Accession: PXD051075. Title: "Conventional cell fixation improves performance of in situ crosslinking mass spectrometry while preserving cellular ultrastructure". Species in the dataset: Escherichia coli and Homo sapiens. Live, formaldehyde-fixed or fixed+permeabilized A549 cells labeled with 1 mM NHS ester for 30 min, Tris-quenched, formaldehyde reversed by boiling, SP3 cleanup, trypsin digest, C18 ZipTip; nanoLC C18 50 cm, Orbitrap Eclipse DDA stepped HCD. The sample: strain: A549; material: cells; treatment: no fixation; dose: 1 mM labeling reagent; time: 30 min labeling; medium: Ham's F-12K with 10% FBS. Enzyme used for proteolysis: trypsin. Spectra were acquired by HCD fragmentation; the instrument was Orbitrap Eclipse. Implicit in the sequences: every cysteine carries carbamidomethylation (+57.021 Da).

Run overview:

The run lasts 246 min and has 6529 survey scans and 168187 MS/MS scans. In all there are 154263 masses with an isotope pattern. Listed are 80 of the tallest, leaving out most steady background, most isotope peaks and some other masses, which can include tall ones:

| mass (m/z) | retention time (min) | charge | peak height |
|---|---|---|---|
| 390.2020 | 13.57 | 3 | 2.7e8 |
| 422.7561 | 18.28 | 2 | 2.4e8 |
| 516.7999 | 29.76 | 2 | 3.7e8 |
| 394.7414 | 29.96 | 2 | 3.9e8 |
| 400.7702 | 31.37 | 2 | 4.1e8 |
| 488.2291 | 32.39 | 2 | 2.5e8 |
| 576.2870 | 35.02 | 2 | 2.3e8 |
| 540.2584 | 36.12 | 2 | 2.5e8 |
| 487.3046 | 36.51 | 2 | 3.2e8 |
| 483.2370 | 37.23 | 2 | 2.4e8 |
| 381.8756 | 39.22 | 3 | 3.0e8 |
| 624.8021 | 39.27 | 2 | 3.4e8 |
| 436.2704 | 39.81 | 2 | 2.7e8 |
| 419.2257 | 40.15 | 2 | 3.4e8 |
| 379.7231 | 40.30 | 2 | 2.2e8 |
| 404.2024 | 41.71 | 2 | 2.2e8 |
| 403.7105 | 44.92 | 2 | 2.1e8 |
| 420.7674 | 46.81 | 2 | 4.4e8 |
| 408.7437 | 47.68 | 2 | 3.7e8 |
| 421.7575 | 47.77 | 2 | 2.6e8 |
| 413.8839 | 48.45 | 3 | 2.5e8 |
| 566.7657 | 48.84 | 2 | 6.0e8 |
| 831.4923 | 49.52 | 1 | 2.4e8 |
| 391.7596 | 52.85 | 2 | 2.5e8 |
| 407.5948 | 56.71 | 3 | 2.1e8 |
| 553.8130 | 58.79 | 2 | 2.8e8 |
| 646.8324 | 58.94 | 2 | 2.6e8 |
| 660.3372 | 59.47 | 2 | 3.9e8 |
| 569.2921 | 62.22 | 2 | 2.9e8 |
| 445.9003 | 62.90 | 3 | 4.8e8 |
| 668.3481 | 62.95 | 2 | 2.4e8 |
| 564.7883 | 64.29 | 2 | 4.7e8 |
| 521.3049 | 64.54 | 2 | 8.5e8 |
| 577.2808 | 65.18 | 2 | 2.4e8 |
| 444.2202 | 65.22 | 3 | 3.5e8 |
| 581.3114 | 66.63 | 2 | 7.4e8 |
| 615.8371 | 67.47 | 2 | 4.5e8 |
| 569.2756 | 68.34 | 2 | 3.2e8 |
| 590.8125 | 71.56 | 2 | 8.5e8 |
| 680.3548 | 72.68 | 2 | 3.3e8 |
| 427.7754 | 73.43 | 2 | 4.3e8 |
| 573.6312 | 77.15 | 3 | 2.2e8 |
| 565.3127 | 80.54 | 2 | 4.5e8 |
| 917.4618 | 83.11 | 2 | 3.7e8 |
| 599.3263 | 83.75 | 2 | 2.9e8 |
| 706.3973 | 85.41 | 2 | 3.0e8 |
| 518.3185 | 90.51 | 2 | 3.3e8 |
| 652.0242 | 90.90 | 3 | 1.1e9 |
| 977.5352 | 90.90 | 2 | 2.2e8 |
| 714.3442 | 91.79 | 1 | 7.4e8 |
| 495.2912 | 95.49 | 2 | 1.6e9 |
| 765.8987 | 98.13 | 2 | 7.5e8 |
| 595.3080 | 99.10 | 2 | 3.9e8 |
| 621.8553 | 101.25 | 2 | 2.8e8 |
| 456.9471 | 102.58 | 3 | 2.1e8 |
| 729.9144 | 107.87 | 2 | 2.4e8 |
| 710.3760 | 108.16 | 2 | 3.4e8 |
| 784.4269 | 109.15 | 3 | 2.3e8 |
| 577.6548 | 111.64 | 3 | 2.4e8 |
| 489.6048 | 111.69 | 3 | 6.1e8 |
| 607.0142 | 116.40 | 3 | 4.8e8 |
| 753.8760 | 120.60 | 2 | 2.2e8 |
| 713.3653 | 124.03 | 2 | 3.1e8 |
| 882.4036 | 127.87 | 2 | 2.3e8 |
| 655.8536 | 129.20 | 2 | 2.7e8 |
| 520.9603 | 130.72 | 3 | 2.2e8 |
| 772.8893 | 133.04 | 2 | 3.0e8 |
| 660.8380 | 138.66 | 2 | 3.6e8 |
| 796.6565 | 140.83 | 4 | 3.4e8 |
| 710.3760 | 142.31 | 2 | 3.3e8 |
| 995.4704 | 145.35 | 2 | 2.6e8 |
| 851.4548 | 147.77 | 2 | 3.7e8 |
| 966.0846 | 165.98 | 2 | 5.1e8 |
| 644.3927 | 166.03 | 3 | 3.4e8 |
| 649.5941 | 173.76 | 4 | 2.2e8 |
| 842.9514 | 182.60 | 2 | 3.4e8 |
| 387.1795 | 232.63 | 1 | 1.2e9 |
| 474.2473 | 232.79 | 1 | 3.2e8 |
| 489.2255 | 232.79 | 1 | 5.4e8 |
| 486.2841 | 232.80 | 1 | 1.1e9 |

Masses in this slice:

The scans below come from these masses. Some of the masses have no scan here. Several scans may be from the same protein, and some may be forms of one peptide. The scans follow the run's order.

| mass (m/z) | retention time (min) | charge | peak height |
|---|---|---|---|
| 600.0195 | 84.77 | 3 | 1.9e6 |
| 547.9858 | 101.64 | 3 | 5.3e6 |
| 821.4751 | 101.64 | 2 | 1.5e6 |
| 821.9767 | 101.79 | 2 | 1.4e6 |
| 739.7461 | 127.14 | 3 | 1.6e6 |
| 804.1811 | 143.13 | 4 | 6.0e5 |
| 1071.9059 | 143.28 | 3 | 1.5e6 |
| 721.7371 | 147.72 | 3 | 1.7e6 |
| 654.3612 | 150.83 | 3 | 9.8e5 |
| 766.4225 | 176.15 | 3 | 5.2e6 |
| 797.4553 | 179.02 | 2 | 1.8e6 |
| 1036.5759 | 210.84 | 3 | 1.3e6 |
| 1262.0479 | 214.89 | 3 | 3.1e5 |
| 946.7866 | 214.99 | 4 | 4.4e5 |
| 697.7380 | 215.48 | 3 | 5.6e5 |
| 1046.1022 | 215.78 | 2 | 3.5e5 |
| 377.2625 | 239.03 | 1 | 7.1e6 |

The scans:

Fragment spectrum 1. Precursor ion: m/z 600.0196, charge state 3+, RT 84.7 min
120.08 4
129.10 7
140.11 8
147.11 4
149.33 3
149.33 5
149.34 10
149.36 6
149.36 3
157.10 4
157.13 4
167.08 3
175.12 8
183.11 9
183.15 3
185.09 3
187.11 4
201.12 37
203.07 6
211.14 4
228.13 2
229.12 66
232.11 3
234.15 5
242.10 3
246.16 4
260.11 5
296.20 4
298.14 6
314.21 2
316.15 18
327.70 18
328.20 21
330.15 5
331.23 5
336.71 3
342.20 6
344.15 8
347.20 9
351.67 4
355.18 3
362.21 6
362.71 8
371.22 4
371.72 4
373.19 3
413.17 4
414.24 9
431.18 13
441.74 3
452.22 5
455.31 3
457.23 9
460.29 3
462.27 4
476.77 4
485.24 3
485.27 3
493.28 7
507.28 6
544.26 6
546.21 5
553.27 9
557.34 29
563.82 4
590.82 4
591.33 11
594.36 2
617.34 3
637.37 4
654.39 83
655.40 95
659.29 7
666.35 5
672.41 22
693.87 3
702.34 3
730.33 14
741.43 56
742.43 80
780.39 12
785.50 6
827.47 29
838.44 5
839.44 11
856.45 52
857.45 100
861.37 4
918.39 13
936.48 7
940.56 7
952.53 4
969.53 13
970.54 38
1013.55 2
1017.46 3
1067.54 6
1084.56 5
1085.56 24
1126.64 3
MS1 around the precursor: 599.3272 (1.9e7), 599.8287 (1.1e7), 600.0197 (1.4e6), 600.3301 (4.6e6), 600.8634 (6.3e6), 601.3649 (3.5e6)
Likeliest peptide: no reliable match

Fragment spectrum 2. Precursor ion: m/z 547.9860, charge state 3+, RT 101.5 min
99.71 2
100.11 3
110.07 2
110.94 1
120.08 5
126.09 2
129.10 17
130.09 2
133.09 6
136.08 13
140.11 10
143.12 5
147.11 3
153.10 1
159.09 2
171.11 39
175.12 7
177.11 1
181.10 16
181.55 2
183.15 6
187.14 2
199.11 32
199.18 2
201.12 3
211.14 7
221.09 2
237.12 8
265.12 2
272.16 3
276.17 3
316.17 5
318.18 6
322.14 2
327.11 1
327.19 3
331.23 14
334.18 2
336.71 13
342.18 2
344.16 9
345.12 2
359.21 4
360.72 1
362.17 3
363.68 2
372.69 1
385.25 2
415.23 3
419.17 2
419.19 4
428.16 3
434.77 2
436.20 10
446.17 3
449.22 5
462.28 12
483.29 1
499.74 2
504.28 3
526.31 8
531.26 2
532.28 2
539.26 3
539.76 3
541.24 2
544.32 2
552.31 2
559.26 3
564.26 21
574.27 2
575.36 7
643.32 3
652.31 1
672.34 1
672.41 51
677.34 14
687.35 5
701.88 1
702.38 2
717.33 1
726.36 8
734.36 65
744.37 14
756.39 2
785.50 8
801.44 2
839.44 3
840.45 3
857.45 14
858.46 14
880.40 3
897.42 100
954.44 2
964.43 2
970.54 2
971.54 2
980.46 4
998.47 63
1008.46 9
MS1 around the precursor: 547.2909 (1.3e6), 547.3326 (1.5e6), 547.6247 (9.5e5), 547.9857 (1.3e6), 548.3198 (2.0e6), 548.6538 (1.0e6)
Likeliest peptide: GLKPSCTIIPLMK[Propionyl]K
Match probability: 0.90
Other contenders: n/a
Protein: Fatty acid synthase (FASN, P49327)
Fragment matches:
  672.41 y5
  171.11 b2
  129.10 y1-H2O
  858.46 b8 iso1
  857.45 b8
  744.37 b7
  331.23 y2
  336.71 y5^2
  462.28 y3
  785.50 y6
  726.36 b7-H2O
  526.31 PLMK[Propionyl] internal
  575.36 y4
  143.12 a2
  446.17 PSCT internal
  559.26 PSCTI internal
  147.11 y1
  643.32 b6
  839.44 b8-H2O
  342.18 PLM internal
  363.68 b7-H2O^2
  345.12 PSC internal
  970.54 b9
  130.09 y1-NH3
  153.10 b2-H2O
  372.69 b7^2
  327.11 PSC-H2O internal
  483.29 b5
  672.34 PSCTII internal

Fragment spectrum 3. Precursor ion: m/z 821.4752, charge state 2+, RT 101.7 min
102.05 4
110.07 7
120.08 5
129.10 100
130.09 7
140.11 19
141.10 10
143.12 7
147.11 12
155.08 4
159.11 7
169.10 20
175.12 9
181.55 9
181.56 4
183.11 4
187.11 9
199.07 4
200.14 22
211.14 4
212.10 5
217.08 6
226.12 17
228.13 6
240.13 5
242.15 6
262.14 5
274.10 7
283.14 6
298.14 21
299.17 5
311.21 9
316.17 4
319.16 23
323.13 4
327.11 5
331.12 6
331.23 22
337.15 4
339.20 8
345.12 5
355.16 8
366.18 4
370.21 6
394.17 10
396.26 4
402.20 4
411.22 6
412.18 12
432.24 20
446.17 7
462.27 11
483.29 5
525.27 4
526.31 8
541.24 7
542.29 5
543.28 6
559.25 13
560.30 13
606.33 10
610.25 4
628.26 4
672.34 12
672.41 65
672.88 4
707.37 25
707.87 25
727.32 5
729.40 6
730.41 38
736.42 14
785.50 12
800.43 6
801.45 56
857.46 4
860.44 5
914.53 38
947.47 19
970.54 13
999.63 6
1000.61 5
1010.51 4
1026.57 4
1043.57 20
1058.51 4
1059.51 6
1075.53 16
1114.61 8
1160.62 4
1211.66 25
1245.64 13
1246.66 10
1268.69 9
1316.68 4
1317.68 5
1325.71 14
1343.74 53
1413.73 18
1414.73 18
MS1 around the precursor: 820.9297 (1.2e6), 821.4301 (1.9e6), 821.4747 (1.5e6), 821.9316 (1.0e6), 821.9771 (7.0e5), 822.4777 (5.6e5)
The same neutral mass as scan 2, at another charge and at about the same time. The peaks in common include scan 2's b5, b8, b9, y1, y2, y3, y5 and y6.
Likeliest peptide: GLKPSCTIIPLMK[Propionyl]K
Match probability: 0.90
Other contenders: n/a
Protein: Fatty acid synthase (FASN, P49327)
Fragment matches:
  129.10 y1-H2O
  672.41 y5
  1343.74 y11
  331.23 y2
  736.42 y12^2
  970.54 b9
  559.25 PSCTI internal
  785.50 y6
  147.11 y1
  672.34 PSCTII internal
  462.27 y3
  526.31 PLMK[Propionyl] internal
  446.17 PSCT internal
  143.12 a2
  130.09 y1-NH3
  999.63 y8
  327.11 PSC-H2O internal
  345.12 PSC internal
  483.29 b5
  857.46 b8
  396.26 b4

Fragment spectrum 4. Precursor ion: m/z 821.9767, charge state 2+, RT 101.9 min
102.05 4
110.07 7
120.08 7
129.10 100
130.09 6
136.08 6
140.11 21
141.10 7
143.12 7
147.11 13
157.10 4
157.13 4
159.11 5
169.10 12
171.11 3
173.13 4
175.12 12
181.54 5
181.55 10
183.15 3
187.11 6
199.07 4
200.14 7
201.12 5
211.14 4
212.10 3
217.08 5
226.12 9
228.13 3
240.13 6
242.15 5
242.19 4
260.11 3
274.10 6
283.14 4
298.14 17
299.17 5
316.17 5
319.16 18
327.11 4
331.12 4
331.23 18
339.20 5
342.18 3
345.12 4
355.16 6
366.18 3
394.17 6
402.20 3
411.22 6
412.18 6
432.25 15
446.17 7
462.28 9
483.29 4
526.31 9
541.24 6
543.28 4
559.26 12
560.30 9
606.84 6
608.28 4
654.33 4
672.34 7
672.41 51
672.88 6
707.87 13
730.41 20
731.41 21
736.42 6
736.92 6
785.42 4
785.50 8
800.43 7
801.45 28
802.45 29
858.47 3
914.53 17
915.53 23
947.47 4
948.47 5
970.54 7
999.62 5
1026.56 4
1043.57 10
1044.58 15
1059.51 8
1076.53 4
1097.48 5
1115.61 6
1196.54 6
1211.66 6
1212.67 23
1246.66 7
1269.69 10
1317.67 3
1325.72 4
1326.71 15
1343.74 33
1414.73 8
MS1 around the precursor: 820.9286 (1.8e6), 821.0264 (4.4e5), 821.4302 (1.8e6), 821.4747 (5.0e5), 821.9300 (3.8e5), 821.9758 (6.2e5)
Likeliest peptide: GLKPSCTIIPLMK[Propionyl]K selected as M+1
Match probability: 0.90
Other contenders: n/a
Protein: Fatty acid synthase (FASN, P49327)
Fragment matches:
  129.10 y1-H2O
  672.41 y5
  1343.74 y11
  331.23 y2
  1326.71 y11-NH3
  147.11 y1
  462.28 y3
  785.50 y6
  970.54 b9
  143.12 a2
  736.92 y12^2 iso1
  736.42 y12^2
  130.09 y1-NH3
  999.62 y8
  483.29 b5
  171.11 b2

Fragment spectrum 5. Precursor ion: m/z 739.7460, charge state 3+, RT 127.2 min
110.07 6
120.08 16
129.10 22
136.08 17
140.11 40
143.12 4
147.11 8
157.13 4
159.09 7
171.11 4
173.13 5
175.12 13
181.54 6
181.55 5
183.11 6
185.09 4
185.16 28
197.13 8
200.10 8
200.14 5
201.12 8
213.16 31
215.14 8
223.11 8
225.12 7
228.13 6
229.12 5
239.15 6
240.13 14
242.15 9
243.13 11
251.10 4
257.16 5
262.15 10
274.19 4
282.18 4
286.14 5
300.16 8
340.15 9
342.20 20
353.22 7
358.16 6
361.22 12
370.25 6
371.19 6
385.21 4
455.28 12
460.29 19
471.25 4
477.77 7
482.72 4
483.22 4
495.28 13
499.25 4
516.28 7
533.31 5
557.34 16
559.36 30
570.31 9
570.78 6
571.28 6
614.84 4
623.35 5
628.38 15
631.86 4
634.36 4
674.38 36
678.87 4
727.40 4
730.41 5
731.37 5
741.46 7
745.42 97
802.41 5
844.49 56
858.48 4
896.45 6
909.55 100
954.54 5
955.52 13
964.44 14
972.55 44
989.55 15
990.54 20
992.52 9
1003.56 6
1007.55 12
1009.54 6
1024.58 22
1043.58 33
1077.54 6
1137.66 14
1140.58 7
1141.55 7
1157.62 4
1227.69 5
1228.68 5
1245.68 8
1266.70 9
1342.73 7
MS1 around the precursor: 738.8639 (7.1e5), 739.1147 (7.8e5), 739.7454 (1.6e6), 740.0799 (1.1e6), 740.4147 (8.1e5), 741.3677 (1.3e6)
Likeliest peptide: QKLYTLQDK[Propionyl]AQVADVVVSR
Match probability: 0.90
Other contenders: n/a
Protein: Fatty acid synthase (FASN, P49327)
Fragment matches:
  745.42 y7
  844.49 y8
  972.55 y9
  674.38 y6
  1043.58 y10
  559.36 y5
  460.29 y4
  136.08 immonium Y
  120.08 b2-H2O^2
  240.13 b2-NH3
  955.52 y9-NH3
  175.12 y1
  361.22 y3
  262.15 y2
  242.15 LQ internal
  215.14 TL internal
  197.13 TL-H2O internal
  300.16 DK[Propionyl] internal
  1245.68 b10
  200.10 AQ internal
  516.28 b4-NH3
  353.22 b3-NH3
  1342.73 y12
  477.77 y9-H2O^2
  239.15 b2-H2O
  370.25 b3
  371.19 DK[Propionyl]A internal
  228.13 QV internal
  200.14 QV-CO internal
  286.14 VAD internal
  533.31 b4
  623.35 b10^2
  730.41 b6-NH3
  954.54 y9-H2O
  257.16 b2
  171.11 VA internal
  385.21 VADV internal
  858.48 b7-NH3
  678.87 b11-NH3^2
  634.36 b5
  1157.62 b9-NH3
  499.25 QDK[Propionyl]A internal
  143.12 VA-CO internal

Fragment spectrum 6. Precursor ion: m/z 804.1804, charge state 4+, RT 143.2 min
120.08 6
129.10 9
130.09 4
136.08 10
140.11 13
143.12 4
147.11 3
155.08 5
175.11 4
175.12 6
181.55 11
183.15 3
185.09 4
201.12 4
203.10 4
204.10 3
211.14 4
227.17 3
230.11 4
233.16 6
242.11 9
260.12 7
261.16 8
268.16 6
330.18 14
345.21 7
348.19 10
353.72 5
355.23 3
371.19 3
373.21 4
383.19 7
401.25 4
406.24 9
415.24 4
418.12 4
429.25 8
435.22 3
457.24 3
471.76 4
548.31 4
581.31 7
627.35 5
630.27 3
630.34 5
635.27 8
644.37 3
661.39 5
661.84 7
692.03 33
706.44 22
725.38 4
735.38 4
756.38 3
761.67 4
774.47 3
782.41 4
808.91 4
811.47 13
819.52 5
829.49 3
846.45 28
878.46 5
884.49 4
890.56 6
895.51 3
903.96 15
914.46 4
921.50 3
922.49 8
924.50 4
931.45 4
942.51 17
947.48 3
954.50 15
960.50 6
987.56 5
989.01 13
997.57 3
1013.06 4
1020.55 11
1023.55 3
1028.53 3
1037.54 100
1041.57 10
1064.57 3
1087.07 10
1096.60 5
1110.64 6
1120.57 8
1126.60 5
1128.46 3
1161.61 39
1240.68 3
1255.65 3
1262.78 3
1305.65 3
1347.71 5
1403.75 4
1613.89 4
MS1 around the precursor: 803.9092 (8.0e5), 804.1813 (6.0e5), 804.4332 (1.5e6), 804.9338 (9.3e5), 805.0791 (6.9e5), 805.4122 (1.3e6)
Likeliest peptide: VTQQGLK[Propionyl]MVVPGLDGAQIPRDPSQQELPR
Match probability: 0.90
Other contenders: n/a
Protein: Fatty acid synthase (FASN, P49327)
Fragment matches:
  1037.54 y19^2
  692.03 y19^3
  846.45 y15^2
  942.51 b8
  954.50 y8
  903.96 y16^2
  811.47 b7
  989.01 y18^2
  1087.07 y20^2
  1041.57 b9
  406.24 b7^2
  429.25 LK[Propionyl]M internal
  383.19 PGLD internal
  661.84 y11^2
  960.50 y17^2
  268.16 PGL internal
  175.12 y1
  155.08 PG internal
  627.35 b6
  201.12 b2
  230.11 TQ internal
  471.76 b8^2
  185.09 PS internal
  415.24 K[Propionyl]MV internal
  924.50 b8-H2O
  211.14 IP internal
  782.41 y13^2
  371.19 QEL internal
  1305.65 y11-NH3
  1028.53 y19-H2O^2
  183.15 IP-CO internal
  457.24 b4
  355.23 GLK[Propionyl] internal

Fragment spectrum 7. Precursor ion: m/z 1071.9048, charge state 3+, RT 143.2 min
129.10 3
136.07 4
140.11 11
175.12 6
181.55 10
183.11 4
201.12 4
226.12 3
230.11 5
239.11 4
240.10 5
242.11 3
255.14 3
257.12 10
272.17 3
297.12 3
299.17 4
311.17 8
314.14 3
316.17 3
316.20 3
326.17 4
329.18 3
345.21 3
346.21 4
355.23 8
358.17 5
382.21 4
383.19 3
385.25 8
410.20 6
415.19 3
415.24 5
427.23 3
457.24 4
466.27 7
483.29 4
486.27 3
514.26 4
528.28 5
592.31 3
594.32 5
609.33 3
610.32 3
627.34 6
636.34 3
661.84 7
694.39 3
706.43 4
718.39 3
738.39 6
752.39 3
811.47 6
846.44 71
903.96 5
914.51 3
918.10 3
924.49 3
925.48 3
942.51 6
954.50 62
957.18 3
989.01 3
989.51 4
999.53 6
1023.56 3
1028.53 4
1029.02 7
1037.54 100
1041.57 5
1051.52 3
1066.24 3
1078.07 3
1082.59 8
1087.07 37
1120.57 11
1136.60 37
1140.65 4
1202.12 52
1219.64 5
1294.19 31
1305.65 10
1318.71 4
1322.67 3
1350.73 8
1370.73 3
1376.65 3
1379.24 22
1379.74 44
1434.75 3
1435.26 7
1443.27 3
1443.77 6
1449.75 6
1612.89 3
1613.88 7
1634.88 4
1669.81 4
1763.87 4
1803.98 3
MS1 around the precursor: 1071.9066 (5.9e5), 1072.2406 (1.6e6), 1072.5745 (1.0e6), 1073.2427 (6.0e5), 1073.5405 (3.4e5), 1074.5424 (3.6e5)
The same neutral mass as scan 6, at another charge and at about the same time. Recurring here: scan 6's y1, y8, y11^2, y15^2, y16^2, y18^2, y19^2 and y20^2.
Likeliest peptide: VTQQGLK[Propionyl]MVVPGLDGAQIPRDPSQQELPR
Match probability: 0.90
Other contenders: n/a
Protein: Fatty acid synthase (FASN, P49327)
Fragment matches:
  1037.54 y19^2
  846.44 y15^2
  954.50 y8
  1202.12 y22^2
  1379.74 y25^2 iso1
  1087.07 y20^2
  1136.60 y21^2
  1294.19 y23^2
  1379.24 y25^2
  257.12 QQ internal
  1305.65 y11-NH3
  385.25 y3
  311.17 b3-H2O
  355.23 GLK[Propionyl] internal
  1029.02 y19-NH3^2
  1435.26 y26-NH3^2 iso1
  661.84 y11^2
  1443.77 y26^2 iso1
  811.47 b7
  942.51 b8
  627.34 b6
  175.12 y1
  1041.57 b9
  230.11 TQ internal
  358.17 TQQ internal
  903.96 y16^2
  415.24 K[Propionyl]MV internal
  183.11 b2-H2O
  457.24 b4
  514.26 b5
  299.17 QGL internal
  1028.53 y19-H2O^2
  1140.65 b10
  201.12 b2
  989.51 y18^2 iso1
  483.29 QGLK[Propionyl] internal
  255.14 y2-NH3
  914.51 a8
  427.23 QQGL internal
  1434.75 y26-NH3^2
  609.33 b6-H2O
  272.17 y2
  925.48 b8-NH3
  329.18 b3
  1023.56 b9-H2O
  1443.27 y26^2
  415.19 TQQG internal
  1078.07 y20-H2O^2
  1322.67 y11
  1370.73 y25-NH3^2
  314.14 QQG internal
  316.17 K[Propionyl]M internal
  610.32 b6-NH3
  383.19 PGLD internal
  486.27 GLK[Propionyl]M internal
  989.01 y18^2
  718.39 y12^2
  924.49 b8-H2O
  1066.24 precursor-NH3^3
  1051.52 y9-H2O

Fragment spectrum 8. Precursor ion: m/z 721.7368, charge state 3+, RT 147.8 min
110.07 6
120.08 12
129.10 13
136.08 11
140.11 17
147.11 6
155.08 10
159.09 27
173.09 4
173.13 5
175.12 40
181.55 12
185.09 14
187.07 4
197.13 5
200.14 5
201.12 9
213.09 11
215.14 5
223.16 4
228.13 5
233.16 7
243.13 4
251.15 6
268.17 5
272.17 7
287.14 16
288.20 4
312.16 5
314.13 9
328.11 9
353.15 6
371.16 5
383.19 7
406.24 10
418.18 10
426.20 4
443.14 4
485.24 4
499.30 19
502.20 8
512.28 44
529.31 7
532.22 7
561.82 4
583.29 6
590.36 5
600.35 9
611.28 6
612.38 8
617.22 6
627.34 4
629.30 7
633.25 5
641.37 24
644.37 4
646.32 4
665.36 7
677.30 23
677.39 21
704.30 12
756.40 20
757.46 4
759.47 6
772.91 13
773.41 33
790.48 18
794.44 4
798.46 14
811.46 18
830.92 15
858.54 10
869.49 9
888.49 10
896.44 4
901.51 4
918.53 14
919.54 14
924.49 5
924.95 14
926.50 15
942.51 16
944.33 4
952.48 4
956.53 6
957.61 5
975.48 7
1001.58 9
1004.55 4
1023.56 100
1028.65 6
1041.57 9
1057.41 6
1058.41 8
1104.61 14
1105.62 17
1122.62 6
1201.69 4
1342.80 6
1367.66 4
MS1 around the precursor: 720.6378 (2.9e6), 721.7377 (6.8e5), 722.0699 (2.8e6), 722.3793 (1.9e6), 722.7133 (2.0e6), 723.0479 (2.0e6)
Relative to scan 6, this peptide measures about 1050.50 Da lighter. Recurring here: scan 6's b2, b6, b7, b7^2, b8, b9 and y1. Moved by the same mass, divided by the ion's charge: scan 6's y19^2 to 512.28 (y10^2 here), y20^2 to 561.82 (y11^2 here).
Likeliest peptide: VTQQGLK[Propionyl]MVVPGLDGAQIPR
Match probability: 0.90
Other contenders: n/a
Protein: Fatty acid synthase (FASN, P49327)
Fragment matches:
  1023.56 y10
  512.28 y10^2
  175.12 y1
  641.37 y6
  756.40 y7
  811.46 b7
  1105.62 y11-H2O iso1
  942.51 b8
  926.50 y9
  1104.61 y11-H2O
  406.24 b7^2
  201.12 b2
  1041.57 b9
  869.49 y8
  272.17 y2
  383.19 PGLD internal
  1122.62 y11
  312.16 b3-NH3
  268.17 PGL internal
  924.49 b8-H2O
  173.13 a2
  627.34 b6
  794.44 b7-NH3
  561.82 y11^2

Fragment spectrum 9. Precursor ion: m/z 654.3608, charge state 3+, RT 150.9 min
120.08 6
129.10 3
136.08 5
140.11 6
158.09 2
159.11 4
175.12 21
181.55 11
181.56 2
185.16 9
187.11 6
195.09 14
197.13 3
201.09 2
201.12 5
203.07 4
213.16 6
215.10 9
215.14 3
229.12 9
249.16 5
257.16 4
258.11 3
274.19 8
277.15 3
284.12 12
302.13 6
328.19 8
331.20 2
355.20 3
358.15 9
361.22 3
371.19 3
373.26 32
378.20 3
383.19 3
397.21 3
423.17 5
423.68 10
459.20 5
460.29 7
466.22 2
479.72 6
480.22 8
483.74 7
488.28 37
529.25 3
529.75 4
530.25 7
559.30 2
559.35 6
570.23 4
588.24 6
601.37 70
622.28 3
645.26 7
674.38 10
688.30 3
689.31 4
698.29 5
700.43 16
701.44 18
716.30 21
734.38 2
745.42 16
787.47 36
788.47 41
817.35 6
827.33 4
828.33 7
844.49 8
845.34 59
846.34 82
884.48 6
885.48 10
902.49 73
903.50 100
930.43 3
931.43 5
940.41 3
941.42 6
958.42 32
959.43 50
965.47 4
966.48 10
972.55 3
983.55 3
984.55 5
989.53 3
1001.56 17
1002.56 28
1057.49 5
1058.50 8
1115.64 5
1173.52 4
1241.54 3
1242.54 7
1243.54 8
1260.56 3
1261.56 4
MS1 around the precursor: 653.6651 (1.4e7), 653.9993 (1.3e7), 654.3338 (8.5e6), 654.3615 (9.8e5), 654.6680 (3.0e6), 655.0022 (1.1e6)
Likeliest peptide: LYTLQDK[Propionyl]AQVADVVVSR
Match probability: 0.40
Other contenders: n/a
Protein: Fatty acid synthase (FASN, P49327), if the peptide is right
Fragment matches:
  175.12 y1
  745.42 y7
  674.38 y6
  844.49 y8
  460.29 y4
  559.35 y5
  249.16 a2
  136.08 immonium Y
  277.15 b2
  972.55 y9
  361.22 y3
  989.53 b8
  378.20 b3
  158.09 y1-NH3
  734.38 b6

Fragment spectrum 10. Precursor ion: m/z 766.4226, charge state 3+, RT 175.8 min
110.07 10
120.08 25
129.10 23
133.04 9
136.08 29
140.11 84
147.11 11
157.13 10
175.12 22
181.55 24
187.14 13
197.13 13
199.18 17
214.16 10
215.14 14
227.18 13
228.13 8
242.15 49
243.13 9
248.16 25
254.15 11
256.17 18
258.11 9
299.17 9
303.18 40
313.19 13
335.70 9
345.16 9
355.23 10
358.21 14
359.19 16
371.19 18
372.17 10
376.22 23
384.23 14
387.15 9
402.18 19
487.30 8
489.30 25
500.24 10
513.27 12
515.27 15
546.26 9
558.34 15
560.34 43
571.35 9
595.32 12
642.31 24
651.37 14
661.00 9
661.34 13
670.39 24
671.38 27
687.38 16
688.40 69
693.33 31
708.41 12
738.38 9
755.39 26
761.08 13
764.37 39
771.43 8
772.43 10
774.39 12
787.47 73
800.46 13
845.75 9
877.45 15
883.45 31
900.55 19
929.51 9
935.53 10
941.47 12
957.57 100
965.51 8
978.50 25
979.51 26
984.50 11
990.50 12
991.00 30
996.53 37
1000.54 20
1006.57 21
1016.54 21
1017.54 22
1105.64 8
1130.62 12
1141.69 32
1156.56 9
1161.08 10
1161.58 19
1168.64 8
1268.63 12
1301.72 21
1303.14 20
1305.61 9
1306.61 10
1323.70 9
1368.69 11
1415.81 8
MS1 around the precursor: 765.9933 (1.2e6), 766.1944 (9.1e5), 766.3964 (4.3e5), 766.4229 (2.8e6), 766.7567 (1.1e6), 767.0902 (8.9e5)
Likeliest peptide: AALQEELQLCK[Propionyl]GLVQALQTK
Match probability: 0.90
Other contenders: n/a
Protein: Fatty acid synthase (FASN, P49327)
Fragment matches:
  957.57 y9
  787.47 y7
  688.40 y6
  242.15 LQ internal
  560.34 y5
  996.53 b9
  1141.69 y10
  883.45 b8
  671.38 y6-NH3
  755.39 b7
  979.51 b9-NH3
  489.30 y4
  248.16 y2
  642.31 b6
  670.39 y6-H2O
  129.10 y1-H2O
  376.22 y3
  1301.72 y11
  900.55 y8
  402.18 QLC internal
  256.17 b3
  371.19 LQE internal
  359.19 y3-NH3
  515.27 LQLC internal
  358.21 y3-H2O
  384.23 b4
  651.37 y11^2
  215.14 EL-CO internal
  313.19 ALQ internal
  513.27 b5
  147.11 y1
  355.23 LQL internal
  500.24 LQEE internal
  214.16 LQ-CO internal
  345.16 CK[Propionyl] internal
  243.13 EL internal
  387.15 QEE internal
  299.17 VQA internal
  133.04 immonium C(cam)
  335.70 y6-H2O^2
  571.35 y10^2
  1156.56 b10
  258.11 QE internal
  228.13 VQ internal

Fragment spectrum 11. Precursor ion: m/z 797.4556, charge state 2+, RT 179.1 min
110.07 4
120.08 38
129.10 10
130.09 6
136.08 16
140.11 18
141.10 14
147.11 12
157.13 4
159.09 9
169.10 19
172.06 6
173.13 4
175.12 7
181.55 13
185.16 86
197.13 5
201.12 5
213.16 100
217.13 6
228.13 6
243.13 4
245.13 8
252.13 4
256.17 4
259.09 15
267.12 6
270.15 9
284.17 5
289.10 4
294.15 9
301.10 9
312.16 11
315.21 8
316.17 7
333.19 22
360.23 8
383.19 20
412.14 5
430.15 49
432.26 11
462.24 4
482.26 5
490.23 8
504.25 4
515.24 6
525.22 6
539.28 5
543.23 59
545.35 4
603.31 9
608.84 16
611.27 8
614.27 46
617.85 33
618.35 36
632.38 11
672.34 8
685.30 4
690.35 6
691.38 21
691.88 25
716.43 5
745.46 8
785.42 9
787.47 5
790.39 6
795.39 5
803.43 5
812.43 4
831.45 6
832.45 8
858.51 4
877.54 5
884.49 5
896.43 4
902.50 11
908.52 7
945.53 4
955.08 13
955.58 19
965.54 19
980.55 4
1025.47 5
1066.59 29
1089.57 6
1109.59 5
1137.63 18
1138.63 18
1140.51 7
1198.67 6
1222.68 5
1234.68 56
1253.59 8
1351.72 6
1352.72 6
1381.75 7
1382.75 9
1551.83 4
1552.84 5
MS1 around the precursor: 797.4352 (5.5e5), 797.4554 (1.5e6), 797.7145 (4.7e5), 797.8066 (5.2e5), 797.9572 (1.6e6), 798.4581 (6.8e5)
Likeliest peptide: VLFPATGYLSIVWK
Match probability: 0.99
Other contenders: n/a
Protein: Fatty acid synthase (FASN, P49327)
Fragment matches:
  213.16 b2
  185.16 a2
  1234.68 y11
  120.08 immonium F
  618.35 y11^2 iso1
  617.85 y11^2
  1066.59 y9
  691.88 y12^2 iso1
  333.19 y2
  691.38 y12^2
  965.54 y8
  169.10 PA internal
  1138.63 y10 iso1
  1137.63 y10
  136.08 immonium Y
  608.84 y11-H2O^2
  141.10 PA-CO internal
  147.11 y1
  632.38 y5
  432.26 y3
  129.10 y1-H2O
  270.15 PAT internal
  1382.75 y12 iso1
  159.09 immonium W
  603.31 PATGYL internal
  745.46 y6
  360.23 b3
  490.23 PATGY internal
  245.13 FP internal
  316.17 y2-NH3
  1381.75 y12
  908.52 y7
  831.45 b8-H2O
  217.13 FP-CO internal
  130.09 y1-NH3
  201.12 LS internal
  545.35 y4
  173.13 LS-CO internal
  252.13 PAT-H2O internal

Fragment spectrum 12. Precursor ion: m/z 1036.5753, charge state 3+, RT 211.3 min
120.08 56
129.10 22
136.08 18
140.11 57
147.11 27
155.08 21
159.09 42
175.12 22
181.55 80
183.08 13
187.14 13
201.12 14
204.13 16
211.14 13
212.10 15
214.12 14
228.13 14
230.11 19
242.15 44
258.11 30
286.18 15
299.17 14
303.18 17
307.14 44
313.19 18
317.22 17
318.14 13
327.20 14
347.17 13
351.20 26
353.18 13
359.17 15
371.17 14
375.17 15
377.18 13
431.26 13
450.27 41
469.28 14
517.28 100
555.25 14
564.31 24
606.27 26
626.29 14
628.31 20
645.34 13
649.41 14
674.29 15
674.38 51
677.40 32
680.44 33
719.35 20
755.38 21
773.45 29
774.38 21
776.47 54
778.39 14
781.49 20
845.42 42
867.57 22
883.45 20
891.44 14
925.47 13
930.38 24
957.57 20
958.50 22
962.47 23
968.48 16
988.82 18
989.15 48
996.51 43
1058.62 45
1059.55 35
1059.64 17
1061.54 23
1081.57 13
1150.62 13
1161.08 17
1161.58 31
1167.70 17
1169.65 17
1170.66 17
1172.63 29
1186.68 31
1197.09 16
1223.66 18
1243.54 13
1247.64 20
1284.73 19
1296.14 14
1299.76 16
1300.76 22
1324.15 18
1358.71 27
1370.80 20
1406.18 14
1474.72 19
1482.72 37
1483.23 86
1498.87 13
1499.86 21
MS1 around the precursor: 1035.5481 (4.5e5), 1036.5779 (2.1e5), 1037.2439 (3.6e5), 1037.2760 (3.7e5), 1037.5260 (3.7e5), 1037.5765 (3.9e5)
Likeliest peptide: AALQEELQLCK[Propionyl]GLVQALQTK[Propionyl]VTQQGLK
Match probability: 0.35
Other contenders: n/a
Protein: Fatty acid synthase (FASN, P49327), if the peptide is right
Fragment matches:
  674.38 y6
  1058.62 y9
  1186.68 y10
  773.45 y7
  147.11 y1
  1300.76 y11 iso1
  129.10 y1-H2O
  1499.86 y13 iso1
  1370.80 y12
  957.57 y8
  883.45 b8
  1170.66 y10-NH3 iso1
  317.22 y3
  1169.65 y10-NH3
  1299.76 y11
  1498.87 y13

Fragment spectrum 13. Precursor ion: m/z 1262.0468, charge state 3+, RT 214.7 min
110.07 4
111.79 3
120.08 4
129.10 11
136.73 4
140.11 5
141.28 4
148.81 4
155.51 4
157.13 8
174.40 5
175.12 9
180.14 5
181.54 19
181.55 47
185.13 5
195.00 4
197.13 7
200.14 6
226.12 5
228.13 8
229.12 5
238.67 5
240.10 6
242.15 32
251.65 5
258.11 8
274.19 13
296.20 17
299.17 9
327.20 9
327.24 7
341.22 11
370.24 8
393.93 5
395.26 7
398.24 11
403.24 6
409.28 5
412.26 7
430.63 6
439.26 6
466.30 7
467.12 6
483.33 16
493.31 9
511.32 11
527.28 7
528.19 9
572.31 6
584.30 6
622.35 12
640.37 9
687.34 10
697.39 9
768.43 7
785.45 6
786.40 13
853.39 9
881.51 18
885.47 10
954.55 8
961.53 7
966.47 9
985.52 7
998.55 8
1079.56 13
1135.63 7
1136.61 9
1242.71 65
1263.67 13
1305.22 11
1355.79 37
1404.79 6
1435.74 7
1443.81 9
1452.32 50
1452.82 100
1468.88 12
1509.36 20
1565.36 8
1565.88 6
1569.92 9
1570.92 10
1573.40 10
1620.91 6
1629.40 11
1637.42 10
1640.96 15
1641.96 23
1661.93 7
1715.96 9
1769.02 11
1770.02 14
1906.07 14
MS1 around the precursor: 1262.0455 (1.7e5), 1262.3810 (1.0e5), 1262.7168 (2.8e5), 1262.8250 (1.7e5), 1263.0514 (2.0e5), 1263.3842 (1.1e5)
Likeliest peptide: ALGLGVEQLPVVFEDVVLHQATILPK[Propionyl]TGTVSLEVR
Match probability: 0.85
Other contenders: n/a
Protein: Fatty acid synthase (FASN, P49327)
Fragment matches:
  1452.82 b14
  1242.71 y11
  1452.32 y26^2
  1355.79 y12
  242.15 b3
  1641.96 y15 iso1
  881.51 b9
  296.20 PVV internal
  483.33 a6
  1640.96 y15
  1770.02 y16 iso1
  1906.07 y17
  274.19 y2
  1468.88 y13
  622.35 b7-H2O
  1769.02 y16
  511.32 b6
  341.22 LGLG internal
  1570.92 y14 iso1
  687.34 PVVFED internal
  1637.42 y29^2
  640.37 b7
  1443.81 y26-NH3^2
  327.20 GLGV internal
  493.31 b6-H2O
  175.12 y1
  1569.92 y14
  157.13 a2
  228.13 GLG internal
  258.11 EQ internal
  412.26 b5
  961.53 y9
  395.26 LPK[Propionyl] internal
  768.43 b8
  197.13 PV internal
  572.31 PVVFE internal
  403.24 y3
  240.10 EQ-H2O internal
  409.28 LPVV internal
  229.12 VE internal
  185.13 b2
  110.07 immonium H
  120.08 immonium F

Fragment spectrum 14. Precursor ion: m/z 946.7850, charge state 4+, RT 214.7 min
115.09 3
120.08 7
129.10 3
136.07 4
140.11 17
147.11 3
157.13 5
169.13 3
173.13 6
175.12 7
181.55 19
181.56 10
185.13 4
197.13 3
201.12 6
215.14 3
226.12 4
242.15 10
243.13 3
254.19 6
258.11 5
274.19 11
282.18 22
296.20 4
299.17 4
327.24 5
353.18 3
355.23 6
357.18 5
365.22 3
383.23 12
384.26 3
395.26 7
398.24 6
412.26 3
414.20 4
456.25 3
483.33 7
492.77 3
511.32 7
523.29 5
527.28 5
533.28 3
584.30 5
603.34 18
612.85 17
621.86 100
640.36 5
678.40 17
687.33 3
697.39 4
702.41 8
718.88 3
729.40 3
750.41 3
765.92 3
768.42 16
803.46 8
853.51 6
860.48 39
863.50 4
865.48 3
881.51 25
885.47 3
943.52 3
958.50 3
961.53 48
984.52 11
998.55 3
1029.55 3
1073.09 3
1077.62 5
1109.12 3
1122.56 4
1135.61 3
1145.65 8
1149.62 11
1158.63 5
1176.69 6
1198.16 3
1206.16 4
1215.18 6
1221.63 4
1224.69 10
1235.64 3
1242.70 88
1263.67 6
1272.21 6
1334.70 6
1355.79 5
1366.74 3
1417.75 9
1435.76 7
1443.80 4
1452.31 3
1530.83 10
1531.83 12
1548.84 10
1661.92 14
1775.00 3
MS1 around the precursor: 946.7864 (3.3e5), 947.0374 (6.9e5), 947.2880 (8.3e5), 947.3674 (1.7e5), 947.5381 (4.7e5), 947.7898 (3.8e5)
Same neutral mass as scan 13, at another charge and at about the same time. The peaks in common include scan 13's b8, b9, y1, y2, y9, y11, y12 and y26^2.
Likeliest peptide: ALGLGVEQLPVVFEDVVLHQATILPK[Propionyl]TGTVSLEVR
Match probability: 0.90
Other contenders: n/a
Protein: Fatty acid synthase (FASN, P49327)
Fragment matches:
  621.86 y11^2
  1242.70 y11
  961.53 y9
  860.48 y8
  881.51 b9
  282.18 PK[Propionyl] internal
  603.34 y5
  678.40 y12^2
  612.85 y11-H2O^2
  768.42 b8
  383.23 PK[Propionyl]T internal
  1149.62 b22-H2O^2
  274.19 y2
  1224.69 y11-H2O
  242.15 b3
  702.41 y6
  803.46 y7
  1145.65 y10
  511.32 b6
  175.12 y1
  120.08 immonium F
  395.26 LPK[Propionyl] internal
  483.33 a6
  173.13 TV-CO internal
  355.23 b4
  853.51 a9
  201.12 TV internal
  254.19 PK[Propionyl]-CO internal
  1215.18 b23^2
  1176.69 b12
  1077.62 b11
  640.36 b7
  157.13 a2
  327.24 a4
  357.18 VEQ internal
  1158.63 b22^2
  1355.79 y12
  258.11 EQ internal
  1443.80 y26-NH3^2
  863.50 b9-H2O
  1206.16 b23-H2O^2
  296.20 PVV internal
  414.20 GVEQ internal
  185.13 b2
  412.26 b5
  943.52 y9-H2O
  1452.31 y26^2
  243.13 LE internal
  197.13 PV internal
  215.14 TI internal
  750.41 b8-H2O
  384.26 a5
  365.22 PK[Propionyl]T-H2O internal
  169.13 PV-CO internal

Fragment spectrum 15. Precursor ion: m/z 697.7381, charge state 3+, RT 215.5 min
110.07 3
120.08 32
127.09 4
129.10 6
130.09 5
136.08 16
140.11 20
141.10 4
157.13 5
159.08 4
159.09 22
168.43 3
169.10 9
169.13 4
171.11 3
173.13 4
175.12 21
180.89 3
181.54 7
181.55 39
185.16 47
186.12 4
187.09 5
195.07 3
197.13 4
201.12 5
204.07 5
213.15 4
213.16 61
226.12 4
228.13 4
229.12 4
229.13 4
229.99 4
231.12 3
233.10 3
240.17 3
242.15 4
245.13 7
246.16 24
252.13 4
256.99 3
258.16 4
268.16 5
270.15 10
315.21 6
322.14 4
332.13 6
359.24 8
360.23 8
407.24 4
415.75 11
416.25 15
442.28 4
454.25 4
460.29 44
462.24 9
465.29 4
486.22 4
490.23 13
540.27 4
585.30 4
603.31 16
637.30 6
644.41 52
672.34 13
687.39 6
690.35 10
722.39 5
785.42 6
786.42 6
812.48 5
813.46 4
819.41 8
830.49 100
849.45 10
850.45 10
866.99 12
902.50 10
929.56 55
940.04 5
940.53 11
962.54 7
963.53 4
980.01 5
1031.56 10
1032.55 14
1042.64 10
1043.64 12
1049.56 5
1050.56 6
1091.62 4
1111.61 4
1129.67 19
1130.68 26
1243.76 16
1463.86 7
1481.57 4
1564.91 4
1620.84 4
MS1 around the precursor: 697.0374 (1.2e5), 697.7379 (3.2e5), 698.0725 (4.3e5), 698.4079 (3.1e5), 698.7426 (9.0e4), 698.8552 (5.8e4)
Compared with scan 11, this peptide measures about 497.30 Da heavier. The peaks in common include scan 11's b2 and b3. Moved by the same mass: scan 11's y1 to 644.41 (y5 here), y2 to 830.49 (y6 here), y3 to 929.56 (y7 here), y4 to 1042.64 (y8 here), y5 to 1129.67 (y9 here).
Likeliest peptide: VLFPATGYLSIVWK[Propionyl]TLAR
Match probability: 0.90
Other contenders: n/a
Protein: Fatty acid synthase (FASN, P49327)
Fragment matches:
  830.49 y6
  213.16 b2
  929.56 y7
  644.41 y5
  185.16 a2
  460.29 y4
  120.08 immonium F
  1130.68 y9 iso1
  246.16 y2
  159.09 immonium W
  175.12 y1
  1129.67 y9
  603.31 PATGYL internal
  136.08 immonium Y
  490.23 PATGY internal
  866.99 b15^2
  1043.64 y8 iso1
  415.75 y6^2
  850.45 b8 iso1
  1042.64 y8
  1031.56 b10-H2O
  270.15 PAT internal
  849.45 b8
  169.10 PA internal
  359.24 y3
  360.23 b3
  962.54 b9
  245.13 FP internal
  1050.56 b10 iso1
  201.12 LS internal
  1049.56 b10
  812.48 y6-H2O
  252.13 PAT-H2O internal
  322.14 TGY internal
  141.10 PA-CO internal
  407.24 y6-NH3^2
  813.46 y6-NH3
  229.13 y2-NH3
  173.13 LS-CO internal
  442.28 y4-H2O
  465.29 y7^2
  159.08 TG internal

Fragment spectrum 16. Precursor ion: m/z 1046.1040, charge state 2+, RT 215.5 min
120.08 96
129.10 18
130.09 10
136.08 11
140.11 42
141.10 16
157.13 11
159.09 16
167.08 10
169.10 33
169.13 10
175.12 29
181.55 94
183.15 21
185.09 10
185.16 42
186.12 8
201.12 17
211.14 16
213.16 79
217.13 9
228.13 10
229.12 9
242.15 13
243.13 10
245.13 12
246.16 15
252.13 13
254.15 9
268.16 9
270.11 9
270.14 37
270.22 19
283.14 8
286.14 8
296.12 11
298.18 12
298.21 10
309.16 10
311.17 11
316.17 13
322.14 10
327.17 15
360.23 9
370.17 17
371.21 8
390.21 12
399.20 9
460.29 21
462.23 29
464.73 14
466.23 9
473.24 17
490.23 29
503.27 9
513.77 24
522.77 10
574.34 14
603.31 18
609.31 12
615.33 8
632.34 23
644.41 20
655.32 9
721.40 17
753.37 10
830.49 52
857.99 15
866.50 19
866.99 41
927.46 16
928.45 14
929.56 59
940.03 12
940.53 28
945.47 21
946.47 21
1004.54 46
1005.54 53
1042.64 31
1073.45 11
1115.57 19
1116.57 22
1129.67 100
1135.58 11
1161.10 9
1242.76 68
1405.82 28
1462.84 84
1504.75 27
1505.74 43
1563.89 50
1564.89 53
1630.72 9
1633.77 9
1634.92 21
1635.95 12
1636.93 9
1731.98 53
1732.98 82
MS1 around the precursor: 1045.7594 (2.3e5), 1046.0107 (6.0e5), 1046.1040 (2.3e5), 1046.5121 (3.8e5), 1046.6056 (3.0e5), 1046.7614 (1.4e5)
The same neutral mass as scan 15, at another charge and at about the same time. Recurring here: scan 15's y1, y2, y4, y5, y6, y7, y8 and y9.
Likeliest peptide: VLFPATGYLSIVWK[Propionyl]TLAR
Match probability: 0.90
Other contenders: n/a
Protein: Fatty acid synthase (FASN, P49327)
Fragment matches:
  1129.67 y9
  120.08 immonium F
  1462.84 y12
  1732.98 b15
  213.16 b2
  1242.76 y10
  929.56 y7
  1564.89 y13 iso1
  1731.98 y15
  830.49 y6
  1563.89 y13
  185.16 a2
  866.99 b15^2
  270.14 PAT internal
  169.10 PA internal
  1042.64 y8
  175.12 y1
  490.23 PATGY internal
  1405.82 y11
  460.29 y4
  1634.92 y14
  644.41 y5
  866.50 y15^2
  603.31 PATGYL internal
  201.12 LS internal
  141.10 PA-CO internal
  159.09 immonium W
  246.16 y2
  857.99 b15-H2O^2
  327.17 PATG internal
  252.13 PAT-H2O internal
  316.17 FPA internal
  245.13 FP internal
  940.03 y16^2
  136.08 immonium Y
  322.14 TGY internal
  360.23 b3
  217.13 FP-CO internal
  371.21 WK[Propionyl] internal

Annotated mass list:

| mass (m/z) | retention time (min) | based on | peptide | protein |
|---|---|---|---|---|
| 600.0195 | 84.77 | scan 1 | unassigned | - |
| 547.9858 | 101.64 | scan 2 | GLKPSCTIIPLMK[Propionyl]K | FASN |
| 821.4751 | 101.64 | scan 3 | GLKPSCTIIPLMK[Propionyl]K | FASN |
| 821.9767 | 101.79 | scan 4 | GLKPSCTIIPLMK[Propionyl]K selected as M+1 | FASN |
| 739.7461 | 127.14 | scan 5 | QKLYTLQDK[Propionyl]AQVADVVVSR | FASN |
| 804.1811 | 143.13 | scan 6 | VTQQGLK[Propionyl]MVVPGLDGAQIPRDPSQQELPR | FASN |
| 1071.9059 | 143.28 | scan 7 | VTQQGLK[Propionyl]MVVPGLDGAQIPRDPSQQELPR | FASN |
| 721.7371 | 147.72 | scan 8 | VTQQGLK[Propionyl]MVVPGLDGAQIPR | FASN |
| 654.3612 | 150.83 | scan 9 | LYTLQDK[Propionyl]AQVADVVVSR (only a guess) | FASN, if the peptide is right |
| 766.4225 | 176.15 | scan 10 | AALQEELQLCK[Propionyl]GLVQALQTK | FASN |
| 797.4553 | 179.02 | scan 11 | VLFPATGYLSIVWK | FASN |
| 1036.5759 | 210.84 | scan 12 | AALQEELQLCK[Propionyl]GLVQALQTK[Propionyl]VTQQGLK (only a guess) | FASN, if the peptide is right |
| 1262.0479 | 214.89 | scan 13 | ALGLGVEQLPVVFEDVVLHQATILPK[Propionyl]TGTVSLEVR | FASN |
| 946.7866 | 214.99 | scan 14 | ALGLGVEQLPVVFEDVVLHQATILPK[Propionyl]TGTVSLEVR | FASN |
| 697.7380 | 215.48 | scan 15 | VLFPATGYLSIVWK[Propionyl]TLAR | FASN |
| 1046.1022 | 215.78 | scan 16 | VLFPATGYLSIVWK[Propionyl]TLAR | FASN |
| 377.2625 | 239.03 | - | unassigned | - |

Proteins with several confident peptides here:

- Scans 2, 3, 4, 5, 6, 7, 8, 10, 11, 13, 14, 15 and 16: 8 peptides of Fatty acid synthase (FASN, P49327). These scans cover residues 774-787, 884-936, 1064-1082 and 1132-1180 of its 2511 residues. Scans 9 and 12 may belong here too.